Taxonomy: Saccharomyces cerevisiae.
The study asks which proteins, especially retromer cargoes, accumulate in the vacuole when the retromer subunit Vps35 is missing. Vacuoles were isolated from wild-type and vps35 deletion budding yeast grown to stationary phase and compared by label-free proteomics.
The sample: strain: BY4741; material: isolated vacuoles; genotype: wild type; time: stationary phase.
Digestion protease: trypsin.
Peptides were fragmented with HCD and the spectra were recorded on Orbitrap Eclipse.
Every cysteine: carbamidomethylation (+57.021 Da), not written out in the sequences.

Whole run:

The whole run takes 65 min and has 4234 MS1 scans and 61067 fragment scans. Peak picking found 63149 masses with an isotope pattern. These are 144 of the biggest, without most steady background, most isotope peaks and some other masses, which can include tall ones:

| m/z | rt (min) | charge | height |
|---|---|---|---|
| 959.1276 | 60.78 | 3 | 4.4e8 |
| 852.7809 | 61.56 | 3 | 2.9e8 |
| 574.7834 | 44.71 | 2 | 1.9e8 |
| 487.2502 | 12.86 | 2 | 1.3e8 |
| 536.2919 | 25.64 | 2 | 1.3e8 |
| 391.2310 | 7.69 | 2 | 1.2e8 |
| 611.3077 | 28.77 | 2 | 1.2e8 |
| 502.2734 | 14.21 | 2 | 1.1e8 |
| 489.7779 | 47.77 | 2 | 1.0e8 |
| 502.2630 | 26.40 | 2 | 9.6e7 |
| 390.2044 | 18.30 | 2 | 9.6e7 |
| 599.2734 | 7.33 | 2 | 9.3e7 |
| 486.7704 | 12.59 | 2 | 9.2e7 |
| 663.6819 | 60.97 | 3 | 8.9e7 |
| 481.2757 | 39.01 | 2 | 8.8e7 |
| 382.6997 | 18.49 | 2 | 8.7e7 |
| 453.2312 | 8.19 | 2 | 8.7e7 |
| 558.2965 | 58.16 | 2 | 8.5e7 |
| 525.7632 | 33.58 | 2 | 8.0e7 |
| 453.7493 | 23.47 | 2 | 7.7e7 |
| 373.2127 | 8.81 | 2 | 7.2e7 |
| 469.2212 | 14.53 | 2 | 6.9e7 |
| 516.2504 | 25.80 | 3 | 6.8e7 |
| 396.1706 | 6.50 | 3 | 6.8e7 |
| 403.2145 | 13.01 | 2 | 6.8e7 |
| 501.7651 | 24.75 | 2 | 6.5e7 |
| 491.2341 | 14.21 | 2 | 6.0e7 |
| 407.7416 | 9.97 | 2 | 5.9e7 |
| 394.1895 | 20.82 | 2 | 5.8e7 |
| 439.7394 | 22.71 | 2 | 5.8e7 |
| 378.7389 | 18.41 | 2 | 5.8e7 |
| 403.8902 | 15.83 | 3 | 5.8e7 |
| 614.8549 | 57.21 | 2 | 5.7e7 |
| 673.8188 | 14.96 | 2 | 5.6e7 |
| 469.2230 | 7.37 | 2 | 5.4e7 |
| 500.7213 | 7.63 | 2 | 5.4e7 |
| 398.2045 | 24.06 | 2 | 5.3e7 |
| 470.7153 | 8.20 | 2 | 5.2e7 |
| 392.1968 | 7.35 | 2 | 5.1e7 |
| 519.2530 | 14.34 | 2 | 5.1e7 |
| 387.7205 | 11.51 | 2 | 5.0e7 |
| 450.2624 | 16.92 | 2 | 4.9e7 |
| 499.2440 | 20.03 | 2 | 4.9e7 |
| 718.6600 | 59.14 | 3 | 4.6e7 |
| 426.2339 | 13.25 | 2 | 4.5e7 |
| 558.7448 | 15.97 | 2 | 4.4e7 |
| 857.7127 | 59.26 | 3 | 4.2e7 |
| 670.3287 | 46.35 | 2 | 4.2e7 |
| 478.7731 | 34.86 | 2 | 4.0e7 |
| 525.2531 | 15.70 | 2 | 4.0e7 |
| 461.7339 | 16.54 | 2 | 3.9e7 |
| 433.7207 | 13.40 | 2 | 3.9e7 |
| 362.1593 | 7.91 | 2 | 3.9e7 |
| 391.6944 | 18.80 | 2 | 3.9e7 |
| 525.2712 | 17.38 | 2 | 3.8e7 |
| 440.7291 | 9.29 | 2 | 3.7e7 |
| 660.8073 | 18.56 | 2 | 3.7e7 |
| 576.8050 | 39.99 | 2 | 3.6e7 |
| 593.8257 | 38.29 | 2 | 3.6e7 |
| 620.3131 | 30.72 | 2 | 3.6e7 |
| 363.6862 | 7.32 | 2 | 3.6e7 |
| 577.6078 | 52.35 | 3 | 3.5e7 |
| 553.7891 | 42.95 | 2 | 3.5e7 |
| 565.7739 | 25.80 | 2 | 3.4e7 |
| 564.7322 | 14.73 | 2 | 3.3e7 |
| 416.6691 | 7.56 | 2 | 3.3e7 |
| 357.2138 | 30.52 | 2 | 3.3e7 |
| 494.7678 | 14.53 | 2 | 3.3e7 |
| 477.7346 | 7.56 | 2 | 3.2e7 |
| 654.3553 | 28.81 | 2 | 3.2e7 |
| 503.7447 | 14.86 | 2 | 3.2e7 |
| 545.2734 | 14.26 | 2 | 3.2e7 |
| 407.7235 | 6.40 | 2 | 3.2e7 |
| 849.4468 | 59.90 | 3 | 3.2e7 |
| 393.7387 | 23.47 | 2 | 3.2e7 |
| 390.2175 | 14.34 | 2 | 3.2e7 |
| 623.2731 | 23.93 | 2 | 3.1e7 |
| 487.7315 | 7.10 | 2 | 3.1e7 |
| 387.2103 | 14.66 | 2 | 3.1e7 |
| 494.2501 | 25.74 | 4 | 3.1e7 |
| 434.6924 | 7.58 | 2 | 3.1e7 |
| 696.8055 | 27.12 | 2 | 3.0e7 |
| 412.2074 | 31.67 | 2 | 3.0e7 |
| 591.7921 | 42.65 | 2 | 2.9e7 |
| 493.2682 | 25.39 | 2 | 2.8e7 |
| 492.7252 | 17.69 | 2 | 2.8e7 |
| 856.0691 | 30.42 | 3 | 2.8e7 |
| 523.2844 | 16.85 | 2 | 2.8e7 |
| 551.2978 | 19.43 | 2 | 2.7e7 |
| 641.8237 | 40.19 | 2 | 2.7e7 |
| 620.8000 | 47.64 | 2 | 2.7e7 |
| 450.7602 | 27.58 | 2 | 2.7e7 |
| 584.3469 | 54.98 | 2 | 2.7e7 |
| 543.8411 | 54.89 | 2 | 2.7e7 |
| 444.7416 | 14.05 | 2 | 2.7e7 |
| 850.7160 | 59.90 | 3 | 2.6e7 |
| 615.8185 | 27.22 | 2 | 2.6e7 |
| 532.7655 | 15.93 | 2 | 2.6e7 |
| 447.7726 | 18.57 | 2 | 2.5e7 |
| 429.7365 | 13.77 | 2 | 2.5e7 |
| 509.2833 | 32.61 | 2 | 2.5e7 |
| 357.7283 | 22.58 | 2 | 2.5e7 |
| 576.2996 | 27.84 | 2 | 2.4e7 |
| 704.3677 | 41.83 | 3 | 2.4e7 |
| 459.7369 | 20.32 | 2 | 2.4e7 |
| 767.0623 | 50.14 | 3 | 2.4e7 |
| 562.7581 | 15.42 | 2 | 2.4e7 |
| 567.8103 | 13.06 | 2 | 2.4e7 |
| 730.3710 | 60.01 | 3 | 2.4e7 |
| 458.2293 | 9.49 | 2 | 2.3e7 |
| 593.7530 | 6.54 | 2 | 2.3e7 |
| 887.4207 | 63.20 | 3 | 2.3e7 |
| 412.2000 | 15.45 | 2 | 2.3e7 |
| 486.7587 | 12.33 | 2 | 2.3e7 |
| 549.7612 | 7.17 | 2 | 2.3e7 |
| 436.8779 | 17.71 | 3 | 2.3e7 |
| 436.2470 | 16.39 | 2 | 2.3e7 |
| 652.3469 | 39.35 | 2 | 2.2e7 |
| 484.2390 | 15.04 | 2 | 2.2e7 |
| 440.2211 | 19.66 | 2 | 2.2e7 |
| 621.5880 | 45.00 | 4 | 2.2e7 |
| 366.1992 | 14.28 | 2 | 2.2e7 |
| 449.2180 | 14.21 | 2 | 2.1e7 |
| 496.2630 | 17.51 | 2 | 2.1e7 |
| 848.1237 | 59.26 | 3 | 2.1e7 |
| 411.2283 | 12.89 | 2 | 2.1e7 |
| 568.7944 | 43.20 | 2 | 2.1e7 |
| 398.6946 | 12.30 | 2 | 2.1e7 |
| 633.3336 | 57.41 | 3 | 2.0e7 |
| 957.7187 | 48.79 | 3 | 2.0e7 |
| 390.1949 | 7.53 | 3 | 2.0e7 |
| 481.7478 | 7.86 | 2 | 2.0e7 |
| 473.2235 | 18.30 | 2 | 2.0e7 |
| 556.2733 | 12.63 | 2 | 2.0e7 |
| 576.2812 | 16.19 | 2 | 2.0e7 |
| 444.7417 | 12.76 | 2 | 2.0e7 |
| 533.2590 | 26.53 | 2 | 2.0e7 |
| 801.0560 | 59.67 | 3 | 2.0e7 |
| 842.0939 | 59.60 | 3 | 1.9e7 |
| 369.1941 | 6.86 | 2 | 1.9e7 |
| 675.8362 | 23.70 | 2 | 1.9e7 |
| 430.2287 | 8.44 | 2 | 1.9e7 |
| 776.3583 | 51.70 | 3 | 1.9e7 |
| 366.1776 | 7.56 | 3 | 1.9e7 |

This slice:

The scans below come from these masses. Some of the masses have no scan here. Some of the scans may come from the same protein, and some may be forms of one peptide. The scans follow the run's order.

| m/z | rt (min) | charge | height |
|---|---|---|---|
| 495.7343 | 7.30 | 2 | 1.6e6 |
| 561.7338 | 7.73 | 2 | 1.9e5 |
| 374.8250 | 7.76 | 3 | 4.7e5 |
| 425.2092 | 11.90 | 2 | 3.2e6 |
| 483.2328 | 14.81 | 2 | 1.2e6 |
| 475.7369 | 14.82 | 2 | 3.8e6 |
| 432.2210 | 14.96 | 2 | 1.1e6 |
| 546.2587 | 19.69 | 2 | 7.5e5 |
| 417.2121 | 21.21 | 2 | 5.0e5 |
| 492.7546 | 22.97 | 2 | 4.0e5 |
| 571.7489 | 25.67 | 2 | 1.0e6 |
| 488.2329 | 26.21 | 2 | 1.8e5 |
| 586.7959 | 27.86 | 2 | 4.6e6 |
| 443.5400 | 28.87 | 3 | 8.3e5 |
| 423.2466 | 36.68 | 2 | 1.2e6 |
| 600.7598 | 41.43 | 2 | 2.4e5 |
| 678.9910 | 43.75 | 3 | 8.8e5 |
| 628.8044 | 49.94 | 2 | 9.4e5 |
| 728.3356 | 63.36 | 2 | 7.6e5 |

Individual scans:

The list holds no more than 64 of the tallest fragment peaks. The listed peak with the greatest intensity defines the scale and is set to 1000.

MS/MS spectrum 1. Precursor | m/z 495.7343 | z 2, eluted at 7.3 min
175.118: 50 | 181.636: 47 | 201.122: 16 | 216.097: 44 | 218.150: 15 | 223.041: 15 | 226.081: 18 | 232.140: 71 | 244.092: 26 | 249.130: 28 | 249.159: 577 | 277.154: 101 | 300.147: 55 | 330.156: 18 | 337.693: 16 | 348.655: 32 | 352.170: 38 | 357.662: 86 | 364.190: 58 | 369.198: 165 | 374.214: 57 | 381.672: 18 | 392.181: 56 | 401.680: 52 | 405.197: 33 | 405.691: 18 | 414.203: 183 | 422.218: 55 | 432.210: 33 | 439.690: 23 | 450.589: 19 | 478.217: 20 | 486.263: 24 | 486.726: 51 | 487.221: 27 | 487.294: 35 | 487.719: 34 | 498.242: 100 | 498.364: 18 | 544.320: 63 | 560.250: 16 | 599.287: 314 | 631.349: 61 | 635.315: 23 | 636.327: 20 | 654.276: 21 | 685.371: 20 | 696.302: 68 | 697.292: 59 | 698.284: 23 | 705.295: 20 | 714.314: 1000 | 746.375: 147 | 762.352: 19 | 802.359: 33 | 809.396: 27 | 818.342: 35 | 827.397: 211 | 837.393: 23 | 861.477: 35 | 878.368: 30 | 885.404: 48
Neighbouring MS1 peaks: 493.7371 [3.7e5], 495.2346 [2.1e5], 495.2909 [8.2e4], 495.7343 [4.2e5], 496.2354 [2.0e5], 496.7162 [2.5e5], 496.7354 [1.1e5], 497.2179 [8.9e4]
Top hit: YLDTEHGR, 0.99
Peak assignments:
- 714.31: y6
- 249.16: a2
- 599.29: y5
- 827.40: y7
- 414.20: y7^2
- 369.20: y3
- 277.15: b2
- 498.24: y4
- 357.66: y6^2
- 232.14: y2
- 696.30: y6-18
- 697.29: y6-17
- 364.19: a3
- 392.18: b3
- 300.15: y5^2
- 486.73: prec-18^2
- 175.12: y1
- 352.17: y3-17
- 405.20: y7-18^2
- 348.66: y6-18^2
- 487.22: prec-17^2
- 405.69: y7-17^2

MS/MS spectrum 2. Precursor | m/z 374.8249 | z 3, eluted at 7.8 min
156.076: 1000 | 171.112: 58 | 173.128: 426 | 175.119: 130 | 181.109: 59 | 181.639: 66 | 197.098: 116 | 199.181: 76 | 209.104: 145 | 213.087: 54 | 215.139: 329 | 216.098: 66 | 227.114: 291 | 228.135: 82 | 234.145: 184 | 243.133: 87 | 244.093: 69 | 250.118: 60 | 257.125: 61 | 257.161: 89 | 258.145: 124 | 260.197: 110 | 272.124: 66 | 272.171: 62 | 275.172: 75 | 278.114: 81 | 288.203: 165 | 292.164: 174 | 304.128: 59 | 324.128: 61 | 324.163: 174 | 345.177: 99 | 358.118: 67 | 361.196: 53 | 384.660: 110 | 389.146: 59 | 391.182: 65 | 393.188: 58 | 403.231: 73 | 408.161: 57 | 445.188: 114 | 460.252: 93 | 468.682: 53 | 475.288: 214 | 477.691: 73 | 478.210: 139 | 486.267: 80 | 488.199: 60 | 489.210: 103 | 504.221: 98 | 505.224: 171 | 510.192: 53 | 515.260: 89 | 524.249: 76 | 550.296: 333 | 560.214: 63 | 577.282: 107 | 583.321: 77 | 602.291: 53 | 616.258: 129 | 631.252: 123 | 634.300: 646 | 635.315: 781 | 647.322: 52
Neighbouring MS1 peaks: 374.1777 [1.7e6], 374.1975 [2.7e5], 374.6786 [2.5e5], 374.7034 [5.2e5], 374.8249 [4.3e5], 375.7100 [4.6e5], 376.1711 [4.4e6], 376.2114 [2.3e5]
Top hit: APDAHADMGTH, 0.99
Peak assignments:
- 156.08: y1
- 631.25: y6
- 445.19: y4
- 384.66: y7^2
- 477.69: y9^2
- 560.21: y5
- 257.13: y2
- 468.68: y9-18^2

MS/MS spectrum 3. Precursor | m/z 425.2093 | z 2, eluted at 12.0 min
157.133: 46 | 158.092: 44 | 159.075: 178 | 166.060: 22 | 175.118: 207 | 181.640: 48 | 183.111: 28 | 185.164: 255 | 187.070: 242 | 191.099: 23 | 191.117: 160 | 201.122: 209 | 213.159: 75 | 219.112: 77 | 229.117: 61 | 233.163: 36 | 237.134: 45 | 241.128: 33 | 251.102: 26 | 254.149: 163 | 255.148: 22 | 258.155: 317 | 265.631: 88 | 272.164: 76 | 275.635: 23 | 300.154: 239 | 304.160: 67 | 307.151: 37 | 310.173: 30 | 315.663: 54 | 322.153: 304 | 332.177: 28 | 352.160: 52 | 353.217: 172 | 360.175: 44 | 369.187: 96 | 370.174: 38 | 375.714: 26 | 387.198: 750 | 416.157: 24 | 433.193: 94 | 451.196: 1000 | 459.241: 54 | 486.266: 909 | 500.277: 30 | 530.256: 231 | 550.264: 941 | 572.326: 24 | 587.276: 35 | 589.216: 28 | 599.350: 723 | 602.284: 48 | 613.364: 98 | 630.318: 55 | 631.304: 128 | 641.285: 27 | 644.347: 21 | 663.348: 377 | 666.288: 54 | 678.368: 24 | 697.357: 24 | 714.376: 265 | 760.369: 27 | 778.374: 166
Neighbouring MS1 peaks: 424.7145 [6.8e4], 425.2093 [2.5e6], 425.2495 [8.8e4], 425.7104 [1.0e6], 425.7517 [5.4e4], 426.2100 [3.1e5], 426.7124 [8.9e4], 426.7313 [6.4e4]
Top hit: ADLVEM(ox)R, 0.99
Peak assignments:
- 451.20: y3
- 550.26: y4
- 486.27: y4-64
- 387.20: y3-64
- 599.35: y5-64
- 663.35: y5
- 258.16: y2-64
- 322.15: y2
- 714.38: y6-64
- 185.16: internal LV-28
- 187.07: b2
- 300.15: b3
- 201.12: internal DL-28
- 175.12: y1
- 159.08: a2
- 778.37: y6
- 213.16: internal LV
- 229.12: internal DL
- 158.09: y1-17
- 332.18: y5^2
- 760.37: y6-18
- 275.64: y4^2

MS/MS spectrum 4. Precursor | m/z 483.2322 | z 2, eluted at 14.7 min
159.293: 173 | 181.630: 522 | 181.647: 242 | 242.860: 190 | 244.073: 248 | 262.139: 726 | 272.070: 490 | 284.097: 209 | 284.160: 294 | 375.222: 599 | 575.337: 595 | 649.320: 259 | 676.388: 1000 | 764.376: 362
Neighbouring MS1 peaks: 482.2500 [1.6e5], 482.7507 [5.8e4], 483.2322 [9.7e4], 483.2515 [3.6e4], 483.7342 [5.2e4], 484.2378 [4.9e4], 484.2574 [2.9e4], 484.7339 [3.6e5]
Top hit: ECTSLIDK, 0.99
Peak assignments:
- 676.39: y6
- 262.14: y2
- 375.22: y3
- 575.34: y5
- 272.07: b2-18

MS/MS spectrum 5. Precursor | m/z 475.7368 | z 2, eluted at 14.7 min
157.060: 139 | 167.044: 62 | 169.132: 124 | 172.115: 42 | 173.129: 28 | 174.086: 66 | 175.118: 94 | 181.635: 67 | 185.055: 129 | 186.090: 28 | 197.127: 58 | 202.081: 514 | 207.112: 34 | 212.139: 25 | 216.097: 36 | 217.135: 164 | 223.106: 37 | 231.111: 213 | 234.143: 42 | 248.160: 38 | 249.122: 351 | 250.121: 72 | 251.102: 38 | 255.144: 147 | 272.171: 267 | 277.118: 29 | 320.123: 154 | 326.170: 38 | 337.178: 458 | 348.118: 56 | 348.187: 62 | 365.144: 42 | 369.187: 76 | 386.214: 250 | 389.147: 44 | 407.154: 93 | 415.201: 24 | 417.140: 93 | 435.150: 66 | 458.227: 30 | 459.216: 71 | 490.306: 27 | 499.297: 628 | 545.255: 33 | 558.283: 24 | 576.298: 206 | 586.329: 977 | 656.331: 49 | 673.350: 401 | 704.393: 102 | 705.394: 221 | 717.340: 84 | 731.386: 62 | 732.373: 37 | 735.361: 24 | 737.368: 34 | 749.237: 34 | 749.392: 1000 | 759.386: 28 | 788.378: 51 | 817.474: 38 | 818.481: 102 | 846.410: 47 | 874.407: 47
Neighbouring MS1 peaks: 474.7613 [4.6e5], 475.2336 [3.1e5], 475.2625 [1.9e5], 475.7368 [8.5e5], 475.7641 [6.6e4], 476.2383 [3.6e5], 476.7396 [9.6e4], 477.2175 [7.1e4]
Top hit: SNYSLNPR, 0.99
Peak assignments:
- 749.39: y6
- 586.33: y5
- 499.30: y4
- 202.08: b2
- 272.17: y2
- 386.21: y3
- 255.14: y2-17
- 185.06: b2-17
- 175.12: y1
- 369.19: y3-17
- 174.09: a2
- 435.15: b4-17
- 731.39: y6-18
- 348.12: b3-17
- 846.41: y7-17
- 365.14: b3
- 251.10: internal YS
- 223.11: internal YS-28

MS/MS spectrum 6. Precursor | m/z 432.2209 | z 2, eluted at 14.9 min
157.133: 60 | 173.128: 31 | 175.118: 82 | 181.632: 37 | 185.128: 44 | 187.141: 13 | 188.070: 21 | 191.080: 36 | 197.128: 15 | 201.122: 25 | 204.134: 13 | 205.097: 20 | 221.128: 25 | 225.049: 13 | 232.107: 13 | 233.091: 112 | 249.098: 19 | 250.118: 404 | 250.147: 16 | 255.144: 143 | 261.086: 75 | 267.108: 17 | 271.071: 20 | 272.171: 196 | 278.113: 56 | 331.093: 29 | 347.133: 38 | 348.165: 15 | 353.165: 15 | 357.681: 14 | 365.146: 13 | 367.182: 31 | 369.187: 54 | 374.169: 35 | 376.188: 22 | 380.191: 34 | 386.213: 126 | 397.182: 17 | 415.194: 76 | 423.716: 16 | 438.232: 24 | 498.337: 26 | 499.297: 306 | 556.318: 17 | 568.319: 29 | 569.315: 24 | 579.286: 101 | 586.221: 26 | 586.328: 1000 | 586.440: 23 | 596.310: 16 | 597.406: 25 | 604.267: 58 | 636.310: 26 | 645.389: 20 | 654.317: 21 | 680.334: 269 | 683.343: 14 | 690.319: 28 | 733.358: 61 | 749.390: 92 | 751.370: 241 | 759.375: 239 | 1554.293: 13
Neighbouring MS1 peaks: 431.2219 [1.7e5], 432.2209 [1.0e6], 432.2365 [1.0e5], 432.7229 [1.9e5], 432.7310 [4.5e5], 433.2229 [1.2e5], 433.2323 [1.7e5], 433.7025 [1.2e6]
Compared with scan 5, the neutral mass is about 87.03 Da lighter. Shared peaks include scan 5's y1, y2, y3, y4, y5 and y6. Moved by the same mass: scan 5's b3 to 278.11 (b2 here).
Top hit: NYSLNPR, 0.99
Peak assignments:
- 586.33: y5
- 250.12: a2
- 499.30: y4
- 272.17: y2
- 255.14: y2-17
- 386.21: y3
- 749.39: y6
- 175.12: y1
- 261.09: b2-17
- 278.11: b2
- 369.19: y3-17
- 347.13: b3-18
- 173.13: internal SL-28
- 568.32: y5-18
- 201.12: internal SL
- 365.15: b3

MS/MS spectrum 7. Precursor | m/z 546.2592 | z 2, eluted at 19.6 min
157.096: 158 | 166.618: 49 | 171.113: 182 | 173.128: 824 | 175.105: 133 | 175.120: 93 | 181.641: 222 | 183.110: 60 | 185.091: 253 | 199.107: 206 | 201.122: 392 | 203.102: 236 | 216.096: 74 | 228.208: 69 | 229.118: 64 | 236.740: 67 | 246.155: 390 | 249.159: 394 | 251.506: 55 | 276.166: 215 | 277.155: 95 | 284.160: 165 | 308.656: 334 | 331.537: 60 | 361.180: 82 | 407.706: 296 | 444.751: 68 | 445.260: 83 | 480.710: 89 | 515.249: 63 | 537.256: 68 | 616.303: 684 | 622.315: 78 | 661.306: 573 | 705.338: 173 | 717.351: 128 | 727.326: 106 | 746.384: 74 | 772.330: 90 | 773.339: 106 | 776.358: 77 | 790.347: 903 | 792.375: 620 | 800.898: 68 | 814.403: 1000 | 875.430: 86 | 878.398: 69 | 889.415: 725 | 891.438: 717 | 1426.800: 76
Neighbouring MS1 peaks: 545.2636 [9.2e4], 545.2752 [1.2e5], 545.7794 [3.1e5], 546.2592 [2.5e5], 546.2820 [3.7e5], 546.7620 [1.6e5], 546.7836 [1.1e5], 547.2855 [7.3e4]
Top hit: TTVENWDAR, 0.99
Peak assignments:
- 790.35: y6
- 889.42: y7
- 661.31: y5
- 246.16: y2
- 185.09: b2-18
- 203.10: b2
- 284.16: b3-18
- 175.11: a2
- 175.12: y1
- 772.33: y6-18
- 361.18: y3
- 537.26: prec-18^2

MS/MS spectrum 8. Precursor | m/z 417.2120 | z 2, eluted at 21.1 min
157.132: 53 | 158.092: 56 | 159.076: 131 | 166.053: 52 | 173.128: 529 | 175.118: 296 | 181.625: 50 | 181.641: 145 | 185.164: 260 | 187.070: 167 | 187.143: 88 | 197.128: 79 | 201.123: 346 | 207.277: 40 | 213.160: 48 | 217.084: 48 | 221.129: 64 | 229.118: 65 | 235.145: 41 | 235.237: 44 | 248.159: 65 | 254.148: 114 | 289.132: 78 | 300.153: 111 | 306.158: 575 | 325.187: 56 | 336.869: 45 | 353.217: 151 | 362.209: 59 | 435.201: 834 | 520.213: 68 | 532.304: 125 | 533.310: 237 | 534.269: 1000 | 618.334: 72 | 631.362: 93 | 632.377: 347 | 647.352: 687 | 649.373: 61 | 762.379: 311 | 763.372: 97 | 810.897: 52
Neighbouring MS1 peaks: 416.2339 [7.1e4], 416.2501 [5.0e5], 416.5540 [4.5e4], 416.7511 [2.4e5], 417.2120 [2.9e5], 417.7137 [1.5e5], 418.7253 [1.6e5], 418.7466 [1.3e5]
Relative to scan 3, the neutral mass is about 15.99 Da lighter. Shared peaks include that scan's b2, b3 and y1. Moved by the same mass: scan 3's y2 to 306.16, y3 to 435.20, y4 to 534.27, y5 to 647.35, y6 to 762.38.
Top hit: ADLVEMR, 0.99
Peak assignments:
- 534.27: y4
- 435.20: y3
- 647.35: y5
- 306.16: y2
- 201.12: internal DL-28
- 762.38: y6
- 175.12: y1
- 185.16: internal LV-28
- 187.07: b2
- 159.08: a2
- 300.15: b3
- 289.13: y2-17
- 229.12: internal DL
- 158.09: y1-17
- 213.16: internal LV

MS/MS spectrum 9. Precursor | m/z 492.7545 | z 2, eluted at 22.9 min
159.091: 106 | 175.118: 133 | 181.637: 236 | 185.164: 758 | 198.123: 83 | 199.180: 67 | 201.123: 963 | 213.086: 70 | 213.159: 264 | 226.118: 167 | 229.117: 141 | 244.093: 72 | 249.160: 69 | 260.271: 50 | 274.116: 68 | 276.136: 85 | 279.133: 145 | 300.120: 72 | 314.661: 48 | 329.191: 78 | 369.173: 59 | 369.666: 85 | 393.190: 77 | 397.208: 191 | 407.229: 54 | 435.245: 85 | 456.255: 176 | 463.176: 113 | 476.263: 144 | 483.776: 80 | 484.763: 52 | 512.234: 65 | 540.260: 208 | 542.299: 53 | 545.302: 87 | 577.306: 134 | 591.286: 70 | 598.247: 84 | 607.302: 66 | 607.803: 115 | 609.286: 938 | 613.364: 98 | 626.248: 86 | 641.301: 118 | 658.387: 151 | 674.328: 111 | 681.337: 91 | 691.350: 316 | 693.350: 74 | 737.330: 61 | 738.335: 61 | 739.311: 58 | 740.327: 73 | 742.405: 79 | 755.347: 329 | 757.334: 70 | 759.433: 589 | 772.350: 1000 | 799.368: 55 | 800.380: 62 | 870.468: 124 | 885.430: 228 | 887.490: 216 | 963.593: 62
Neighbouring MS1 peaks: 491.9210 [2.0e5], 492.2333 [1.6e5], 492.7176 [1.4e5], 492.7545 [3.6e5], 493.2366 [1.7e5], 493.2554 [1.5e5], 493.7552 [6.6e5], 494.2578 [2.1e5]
Top hit: VLYPDSYK, 0.99
Peak assignments:
- 772.35: y6
- 609.29: y5
- 185.16: a2
- 213.16: b2
- 885.43: y7
- 397.21: y3
- 300.12: internal PDS
- 512.23: y4

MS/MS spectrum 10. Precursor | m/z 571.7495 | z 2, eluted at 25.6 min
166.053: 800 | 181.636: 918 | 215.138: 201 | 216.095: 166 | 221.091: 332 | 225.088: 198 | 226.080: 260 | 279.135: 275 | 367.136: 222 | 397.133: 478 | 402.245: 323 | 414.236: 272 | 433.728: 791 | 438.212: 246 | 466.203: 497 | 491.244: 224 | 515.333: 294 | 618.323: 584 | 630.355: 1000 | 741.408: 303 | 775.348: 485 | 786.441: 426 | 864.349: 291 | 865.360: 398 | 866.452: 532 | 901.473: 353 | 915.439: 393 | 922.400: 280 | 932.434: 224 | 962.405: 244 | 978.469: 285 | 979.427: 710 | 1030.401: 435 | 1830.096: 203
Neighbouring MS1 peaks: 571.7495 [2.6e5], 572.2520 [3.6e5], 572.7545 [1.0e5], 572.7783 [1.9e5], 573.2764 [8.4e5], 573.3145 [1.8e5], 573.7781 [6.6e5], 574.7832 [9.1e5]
Top hit: YGFSTHGNLM(ox), 0.99
Peak assignments:
- 166.05: y1
- 979.43: y9
- 775.35: y7
- 221.09: b2
- 864.35: b8
- 922.40: y8
- 279.14: y2
- 962.41: y9-17
- 215.14: y2-64

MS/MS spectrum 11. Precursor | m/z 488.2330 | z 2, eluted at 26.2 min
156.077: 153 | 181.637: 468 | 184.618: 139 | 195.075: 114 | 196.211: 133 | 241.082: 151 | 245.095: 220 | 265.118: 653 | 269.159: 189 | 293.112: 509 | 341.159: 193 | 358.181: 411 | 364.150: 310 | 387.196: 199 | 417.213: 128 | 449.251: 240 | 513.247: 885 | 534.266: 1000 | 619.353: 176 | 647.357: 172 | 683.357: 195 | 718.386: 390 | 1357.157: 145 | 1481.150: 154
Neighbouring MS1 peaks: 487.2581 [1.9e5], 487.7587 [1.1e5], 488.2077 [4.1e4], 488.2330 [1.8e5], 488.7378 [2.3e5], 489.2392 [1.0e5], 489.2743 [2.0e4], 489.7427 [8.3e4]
Top hit: YEAVPM(ox)LH, 0.99
Peak assignments:
- 513.25: y4
- 265.12: a2
- 293.11: b2
- 358.18: internal PM(ox)L
- 364.15: b3
- 449.25: y4-64
- 683.36: y6
- 269.16: y2
- 619.35: y6-64
- 156.08: y1

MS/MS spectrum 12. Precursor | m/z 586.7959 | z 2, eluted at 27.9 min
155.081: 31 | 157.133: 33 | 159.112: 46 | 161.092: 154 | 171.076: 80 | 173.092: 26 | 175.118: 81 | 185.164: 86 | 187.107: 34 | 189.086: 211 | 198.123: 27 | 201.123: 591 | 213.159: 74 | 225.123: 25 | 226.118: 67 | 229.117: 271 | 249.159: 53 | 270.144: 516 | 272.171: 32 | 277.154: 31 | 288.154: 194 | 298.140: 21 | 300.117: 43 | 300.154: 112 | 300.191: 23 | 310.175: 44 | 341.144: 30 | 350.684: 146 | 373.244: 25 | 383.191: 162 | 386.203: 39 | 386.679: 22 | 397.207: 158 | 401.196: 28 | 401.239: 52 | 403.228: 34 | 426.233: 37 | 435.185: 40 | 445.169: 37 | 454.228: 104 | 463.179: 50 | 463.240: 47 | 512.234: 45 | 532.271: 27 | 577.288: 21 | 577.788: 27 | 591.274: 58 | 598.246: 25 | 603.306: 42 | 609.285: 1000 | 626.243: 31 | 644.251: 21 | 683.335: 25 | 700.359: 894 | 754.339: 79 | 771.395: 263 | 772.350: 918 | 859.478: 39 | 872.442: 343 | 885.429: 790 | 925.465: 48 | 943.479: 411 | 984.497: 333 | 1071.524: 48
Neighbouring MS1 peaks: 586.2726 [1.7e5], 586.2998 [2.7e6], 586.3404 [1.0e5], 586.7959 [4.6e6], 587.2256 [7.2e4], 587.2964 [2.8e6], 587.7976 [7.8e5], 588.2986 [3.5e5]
Relative to scan 9, this peptide measures about 188.08 Da heavier. Shared peaks include that scan's y3, y4, y5, y6 and y7. Shifted by that mass: scan 9's b2 to 401.24 (b4 here).
Top hit: TSVLYPDSYK, 0.99
Peak assignments:
- 609.29: y5
- 772.35: y6
- 885.43: y7
- 270.14: b3-18
- 984.50: y8
- 189.09: b2
- 288.15: b3
- 397.21: y3
- 161.09: a2
- 185.16: internal VL-28
- 171.08: b2-18
- 754.34: y6-18
- 213.16: internal VL
- 591.27: y5-18
- 249.16: internal LY-28
- 401.24: b4
- 463.18: internal YPDS
- 1071.52: y9
- 159.11: internal SV-28
- 512.23: y4
- 310.18: y2
- 300.12: internal PDS
- 187.11: internal SV
- 277.15: internal LY
- 577.79: prec-18^2
- 373.24: a4
- 300.19: internal SVL
- 386.68: y6^2

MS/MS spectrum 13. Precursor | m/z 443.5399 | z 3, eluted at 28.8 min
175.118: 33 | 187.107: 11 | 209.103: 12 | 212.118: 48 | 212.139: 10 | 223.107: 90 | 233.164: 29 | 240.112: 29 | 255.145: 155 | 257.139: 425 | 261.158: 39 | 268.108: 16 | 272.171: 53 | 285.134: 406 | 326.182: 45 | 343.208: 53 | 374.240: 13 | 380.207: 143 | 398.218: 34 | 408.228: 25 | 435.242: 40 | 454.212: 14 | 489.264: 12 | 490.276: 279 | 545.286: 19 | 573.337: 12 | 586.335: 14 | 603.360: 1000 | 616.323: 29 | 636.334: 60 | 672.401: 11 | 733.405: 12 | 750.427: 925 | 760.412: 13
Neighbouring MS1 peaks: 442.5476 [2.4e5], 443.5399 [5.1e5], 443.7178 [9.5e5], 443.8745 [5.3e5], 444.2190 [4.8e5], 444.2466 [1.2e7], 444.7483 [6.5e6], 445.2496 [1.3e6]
Top hit: LAHEFNYCFK, 0.60; something else, 0.40
Peak assignments:
- 454.21: y3
Likely interfering peptide: HFLFAPR (2+), giving y1 175.12, y2 272.17, b2 285.13, y3 343.21, b3 398.22, y4 490.28, b4 545.29, y5 603.36, b5 616.32, y6 750.43

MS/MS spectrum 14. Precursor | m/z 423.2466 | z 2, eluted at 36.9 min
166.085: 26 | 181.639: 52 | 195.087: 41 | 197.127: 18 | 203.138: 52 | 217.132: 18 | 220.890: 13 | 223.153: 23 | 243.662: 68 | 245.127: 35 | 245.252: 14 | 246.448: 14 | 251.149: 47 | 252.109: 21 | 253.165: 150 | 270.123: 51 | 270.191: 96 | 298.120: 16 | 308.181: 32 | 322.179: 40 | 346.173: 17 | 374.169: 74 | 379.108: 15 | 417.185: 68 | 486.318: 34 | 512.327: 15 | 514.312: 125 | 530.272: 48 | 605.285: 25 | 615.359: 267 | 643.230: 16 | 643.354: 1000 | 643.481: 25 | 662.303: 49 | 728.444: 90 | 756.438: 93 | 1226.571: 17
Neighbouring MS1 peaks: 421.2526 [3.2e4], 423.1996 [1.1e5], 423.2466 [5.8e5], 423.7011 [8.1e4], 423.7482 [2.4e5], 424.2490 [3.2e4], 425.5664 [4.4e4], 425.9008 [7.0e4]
Top hit: LRPFEIA, 0.90
Peak assignments:
- 643.35: b5
- 615.36: a5
- 253.17: b2-17
- 514.31: b4
- 270.19: b2
- 756.44: b6
- 728.44: a6
- 374.17: internal PFE
- 203.14: y2
- 530.27: internal RPFE
- 322.18: b5^2
- 245.13: internal PF
- 486.32: a4
- 217.13: internal PF-28

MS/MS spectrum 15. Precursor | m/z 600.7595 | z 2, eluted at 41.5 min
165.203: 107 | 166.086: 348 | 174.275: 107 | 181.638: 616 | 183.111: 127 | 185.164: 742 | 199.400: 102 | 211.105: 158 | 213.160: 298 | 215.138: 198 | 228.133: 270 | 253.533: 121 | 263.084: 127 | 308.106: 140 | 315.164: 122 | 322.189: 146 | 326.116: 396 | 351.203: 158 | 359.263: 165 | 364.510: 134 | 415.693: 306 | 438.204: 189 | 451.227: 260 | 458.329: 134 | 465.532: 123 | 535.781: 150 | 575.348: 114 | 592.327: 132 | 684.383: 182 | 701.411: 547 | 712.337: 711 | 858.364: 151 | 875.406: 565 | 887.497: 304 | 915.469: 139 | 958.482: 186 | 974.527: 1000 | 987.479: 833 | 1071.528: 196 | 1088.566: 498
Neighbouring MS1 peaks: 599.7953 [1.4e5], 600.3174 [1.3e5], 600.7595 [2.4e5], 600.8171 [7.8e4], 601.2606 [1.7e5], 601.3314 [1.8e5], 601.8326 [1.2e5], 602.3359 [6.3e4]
Top hit: LAHEFNYCF, 0.99
Peak assignments:
- 712.34: b6
- 875.41: b7
- 326.12: y2
- 166.09: y1
- 451.23: b4
- 438.20: b7^2
- 858.36: b7-17
- 322.19: b3
- 308.11: y2-18

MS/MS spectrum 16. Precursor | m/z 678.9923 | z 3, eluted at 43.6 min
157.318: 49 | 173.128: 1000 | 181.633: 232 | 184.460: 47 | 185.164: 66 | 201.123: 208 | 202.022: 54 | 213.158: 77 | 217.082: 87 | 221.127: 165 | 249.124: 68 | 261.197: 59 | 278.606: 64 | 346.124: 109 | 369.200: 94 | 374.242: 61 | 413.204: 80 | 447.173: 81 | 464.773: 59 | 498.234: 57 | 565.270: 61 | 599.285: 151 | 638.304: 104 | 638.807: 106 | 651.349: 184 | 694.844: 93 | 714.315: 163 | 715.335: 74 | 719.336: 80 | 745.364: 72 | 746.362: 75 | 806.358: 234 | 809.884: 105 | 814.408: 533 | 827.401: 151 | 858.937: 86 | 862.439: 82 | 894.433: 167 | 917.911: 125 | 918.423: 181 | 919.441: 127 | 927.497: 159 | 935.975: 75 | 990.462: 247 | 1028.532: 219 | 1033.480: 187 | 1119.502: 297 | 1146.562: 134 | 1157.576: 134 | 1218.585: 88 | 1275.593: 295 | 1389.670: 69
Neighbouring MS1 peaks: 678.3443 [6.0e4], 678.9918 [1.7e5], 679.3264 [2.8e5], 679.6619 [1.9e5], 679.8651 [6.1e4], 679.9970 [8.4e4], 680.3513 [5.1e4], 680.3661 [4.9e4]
Against scan 1, this peptide measures about 1044.50 Da heavier. The peaks in common include scan 1's y3, y4, y5, y6 and y7.
Top hit: SITDETLGVEYLDTEHGR, 0.99
Peak assignments:
- 173.13: a2
- 1119.50: y9
- 1275.59: y11
- 990.46: y8
- 201.12: b2
- 714.32: y6
- 599.29: y5
- 827.40: y7
- 917.91: y16^2
- 346.12: internal TDE
- 638.81: y11^2 13C
- 809.88: y14^2
- 638.30: y11^2
- 369.20: y3
- 694.84: y12^2
- 1218.59: y10
- 217.08: internal TD
- 447.17: internal TDET
- 745.36: y13^2
- 498.23: y4

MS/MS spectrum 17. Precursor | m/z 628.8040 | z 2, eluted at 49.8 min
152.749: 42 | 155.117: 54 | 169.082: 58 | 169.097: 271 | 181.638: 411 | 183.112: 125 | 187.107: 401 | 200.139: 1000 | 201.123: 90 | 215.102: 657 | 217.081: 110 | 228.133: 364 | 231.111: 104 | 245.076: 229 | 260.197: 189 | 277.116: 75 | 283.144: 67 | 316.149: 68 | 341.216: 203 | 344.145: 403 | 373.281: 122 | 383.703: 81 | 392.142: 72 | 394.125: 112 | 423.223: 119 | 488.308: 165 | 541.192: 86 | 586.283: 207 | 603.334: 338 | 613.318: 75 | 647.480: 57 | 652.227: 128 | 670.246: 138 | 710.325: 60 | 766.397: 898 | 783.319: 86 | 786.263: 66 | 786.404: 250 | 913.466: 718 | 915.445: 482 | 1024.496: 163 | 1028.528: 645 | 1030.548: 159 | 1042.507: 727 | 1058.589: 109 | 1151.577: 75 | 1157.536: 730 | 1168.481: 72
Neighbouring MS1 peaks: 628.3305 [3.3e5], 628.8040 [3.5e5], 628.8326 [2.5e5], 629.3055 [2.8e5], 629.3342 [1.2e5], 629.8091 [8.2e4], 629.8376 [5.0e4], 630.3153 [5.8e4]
Top hit: VDEFYDDILK, 0.99
Peak assignments:
- 766.40: y6
- 1157.54: y9
- 1042.51: y8
- 913.47: y7
- 215.10: b2
- 344.15: b3
- 187.11: a2
- 603.33: y5
- 245.08: internal DE
- 260.20: y2
- 488.31: y4
- 1024.50: y8-18
- 373.28: y3
- 394.13: internal YDD
- 217.08: internal DE-28
- 541.19: internal FYDD
- 383.70: y6^2
- 277.12: internal EF
- 392.14: internal DEF
- 316.15: a3

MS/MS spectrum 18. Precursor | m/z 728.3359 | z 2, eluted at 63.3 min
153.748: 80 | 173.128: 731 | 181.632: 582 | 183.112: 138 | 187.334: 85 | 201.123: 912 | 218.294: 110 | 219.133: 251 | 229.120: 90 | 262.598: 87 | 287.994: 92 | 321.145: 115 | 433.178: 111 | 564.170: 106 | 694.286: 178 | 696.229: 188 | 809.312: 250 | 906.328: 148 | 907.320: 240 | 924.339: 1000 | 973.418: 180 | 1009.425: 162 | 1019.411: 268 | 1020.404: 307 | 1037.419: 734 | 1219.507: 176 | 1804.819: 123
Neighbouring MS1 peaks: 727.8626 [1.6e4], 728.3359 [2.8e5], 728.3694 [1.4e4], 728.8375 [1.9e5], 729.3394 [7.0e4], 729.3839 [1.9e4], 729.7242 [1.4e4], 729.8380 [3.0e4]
Top hit: DIGM(ox)NFDDIISIS, 0.99
Peak assignments:
- 924.34: b8
- 201.12: a2
- 1037.42: b9
- 1020.40: b9-17
- 1019.41: b9-18
- 219.13: y2
- 809.31: b7
- 907.32: b8-17
- 694.29: b6
- 1219.51: b11-18
- 1009.43: a9
- 906.33: b8-18
- 433.18: b4
- 229.12: b2

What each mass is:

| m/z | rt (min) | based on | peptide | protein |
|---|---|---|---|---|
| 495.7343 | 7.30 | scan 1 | YLDTEHGR | AMS1 |
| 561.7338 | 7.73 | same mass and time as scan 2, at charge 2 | APDAHADMGTH | AMS1 |
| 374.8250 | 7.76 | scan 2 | APDAHADMGTH | AMS1 |
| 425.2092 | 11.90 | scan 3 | ADLVEM(ox)R | AMS1 |
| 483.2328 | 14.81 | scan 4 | ECTSLIDK | AMS1 |
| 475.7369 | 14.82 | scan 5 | SNYSLNPR | AMS1 |
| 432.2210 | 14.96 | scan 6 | NYSLNPR | AMS1 |
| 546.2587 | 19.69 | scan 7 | TTVENWDAR | AMS1 |
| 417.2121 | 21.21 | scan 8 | ADLVEMR | AMS1 |
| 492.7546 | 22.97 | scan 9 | VLYPDSYK | AMS1 |
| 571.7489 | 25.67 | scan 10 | YGFSTHGNLM(ox) | AMS1 |
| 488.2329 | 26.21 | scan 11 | YEAVPM(ox)LH | AMS1 |
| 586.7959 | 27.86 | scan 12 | TSVLYPDSYK | AMS1 |
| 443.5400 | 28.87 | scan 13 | LAHEFNYCFK (uncertain) | AMS1, if the peptide is right |
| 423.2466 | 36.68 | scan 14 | LRPFEIA | AMS1 |
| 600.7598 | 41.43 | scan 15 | LAHEFNYCF | AMS1 |
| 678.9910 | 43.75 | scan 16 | SITDETLGVEYLDTEHGR | AMS1 |
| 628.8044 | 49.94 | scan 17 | VDEFYDDILK | AMS1 |
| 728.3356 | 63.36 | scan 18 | DIGM(ox)NFDDIISIS | AMS1 |

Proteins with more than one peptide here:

- Scans 1, 2, 3, 4, 5, 6, 7, 8, 9, 10, 11, 12, 14, 15, 16, 17 and 18: 16 peptides of Alpha-mannosidase (AMS1, P22855). These scans cover residues 538-547, 598-607, 640-647, 652-659, 670-676, 727-744, 831-839, 905-914, 924-934, 954-962, 969-981, 1002-1009 and 1071-1077 of its 1083 residues. Scan 13 may belong here too.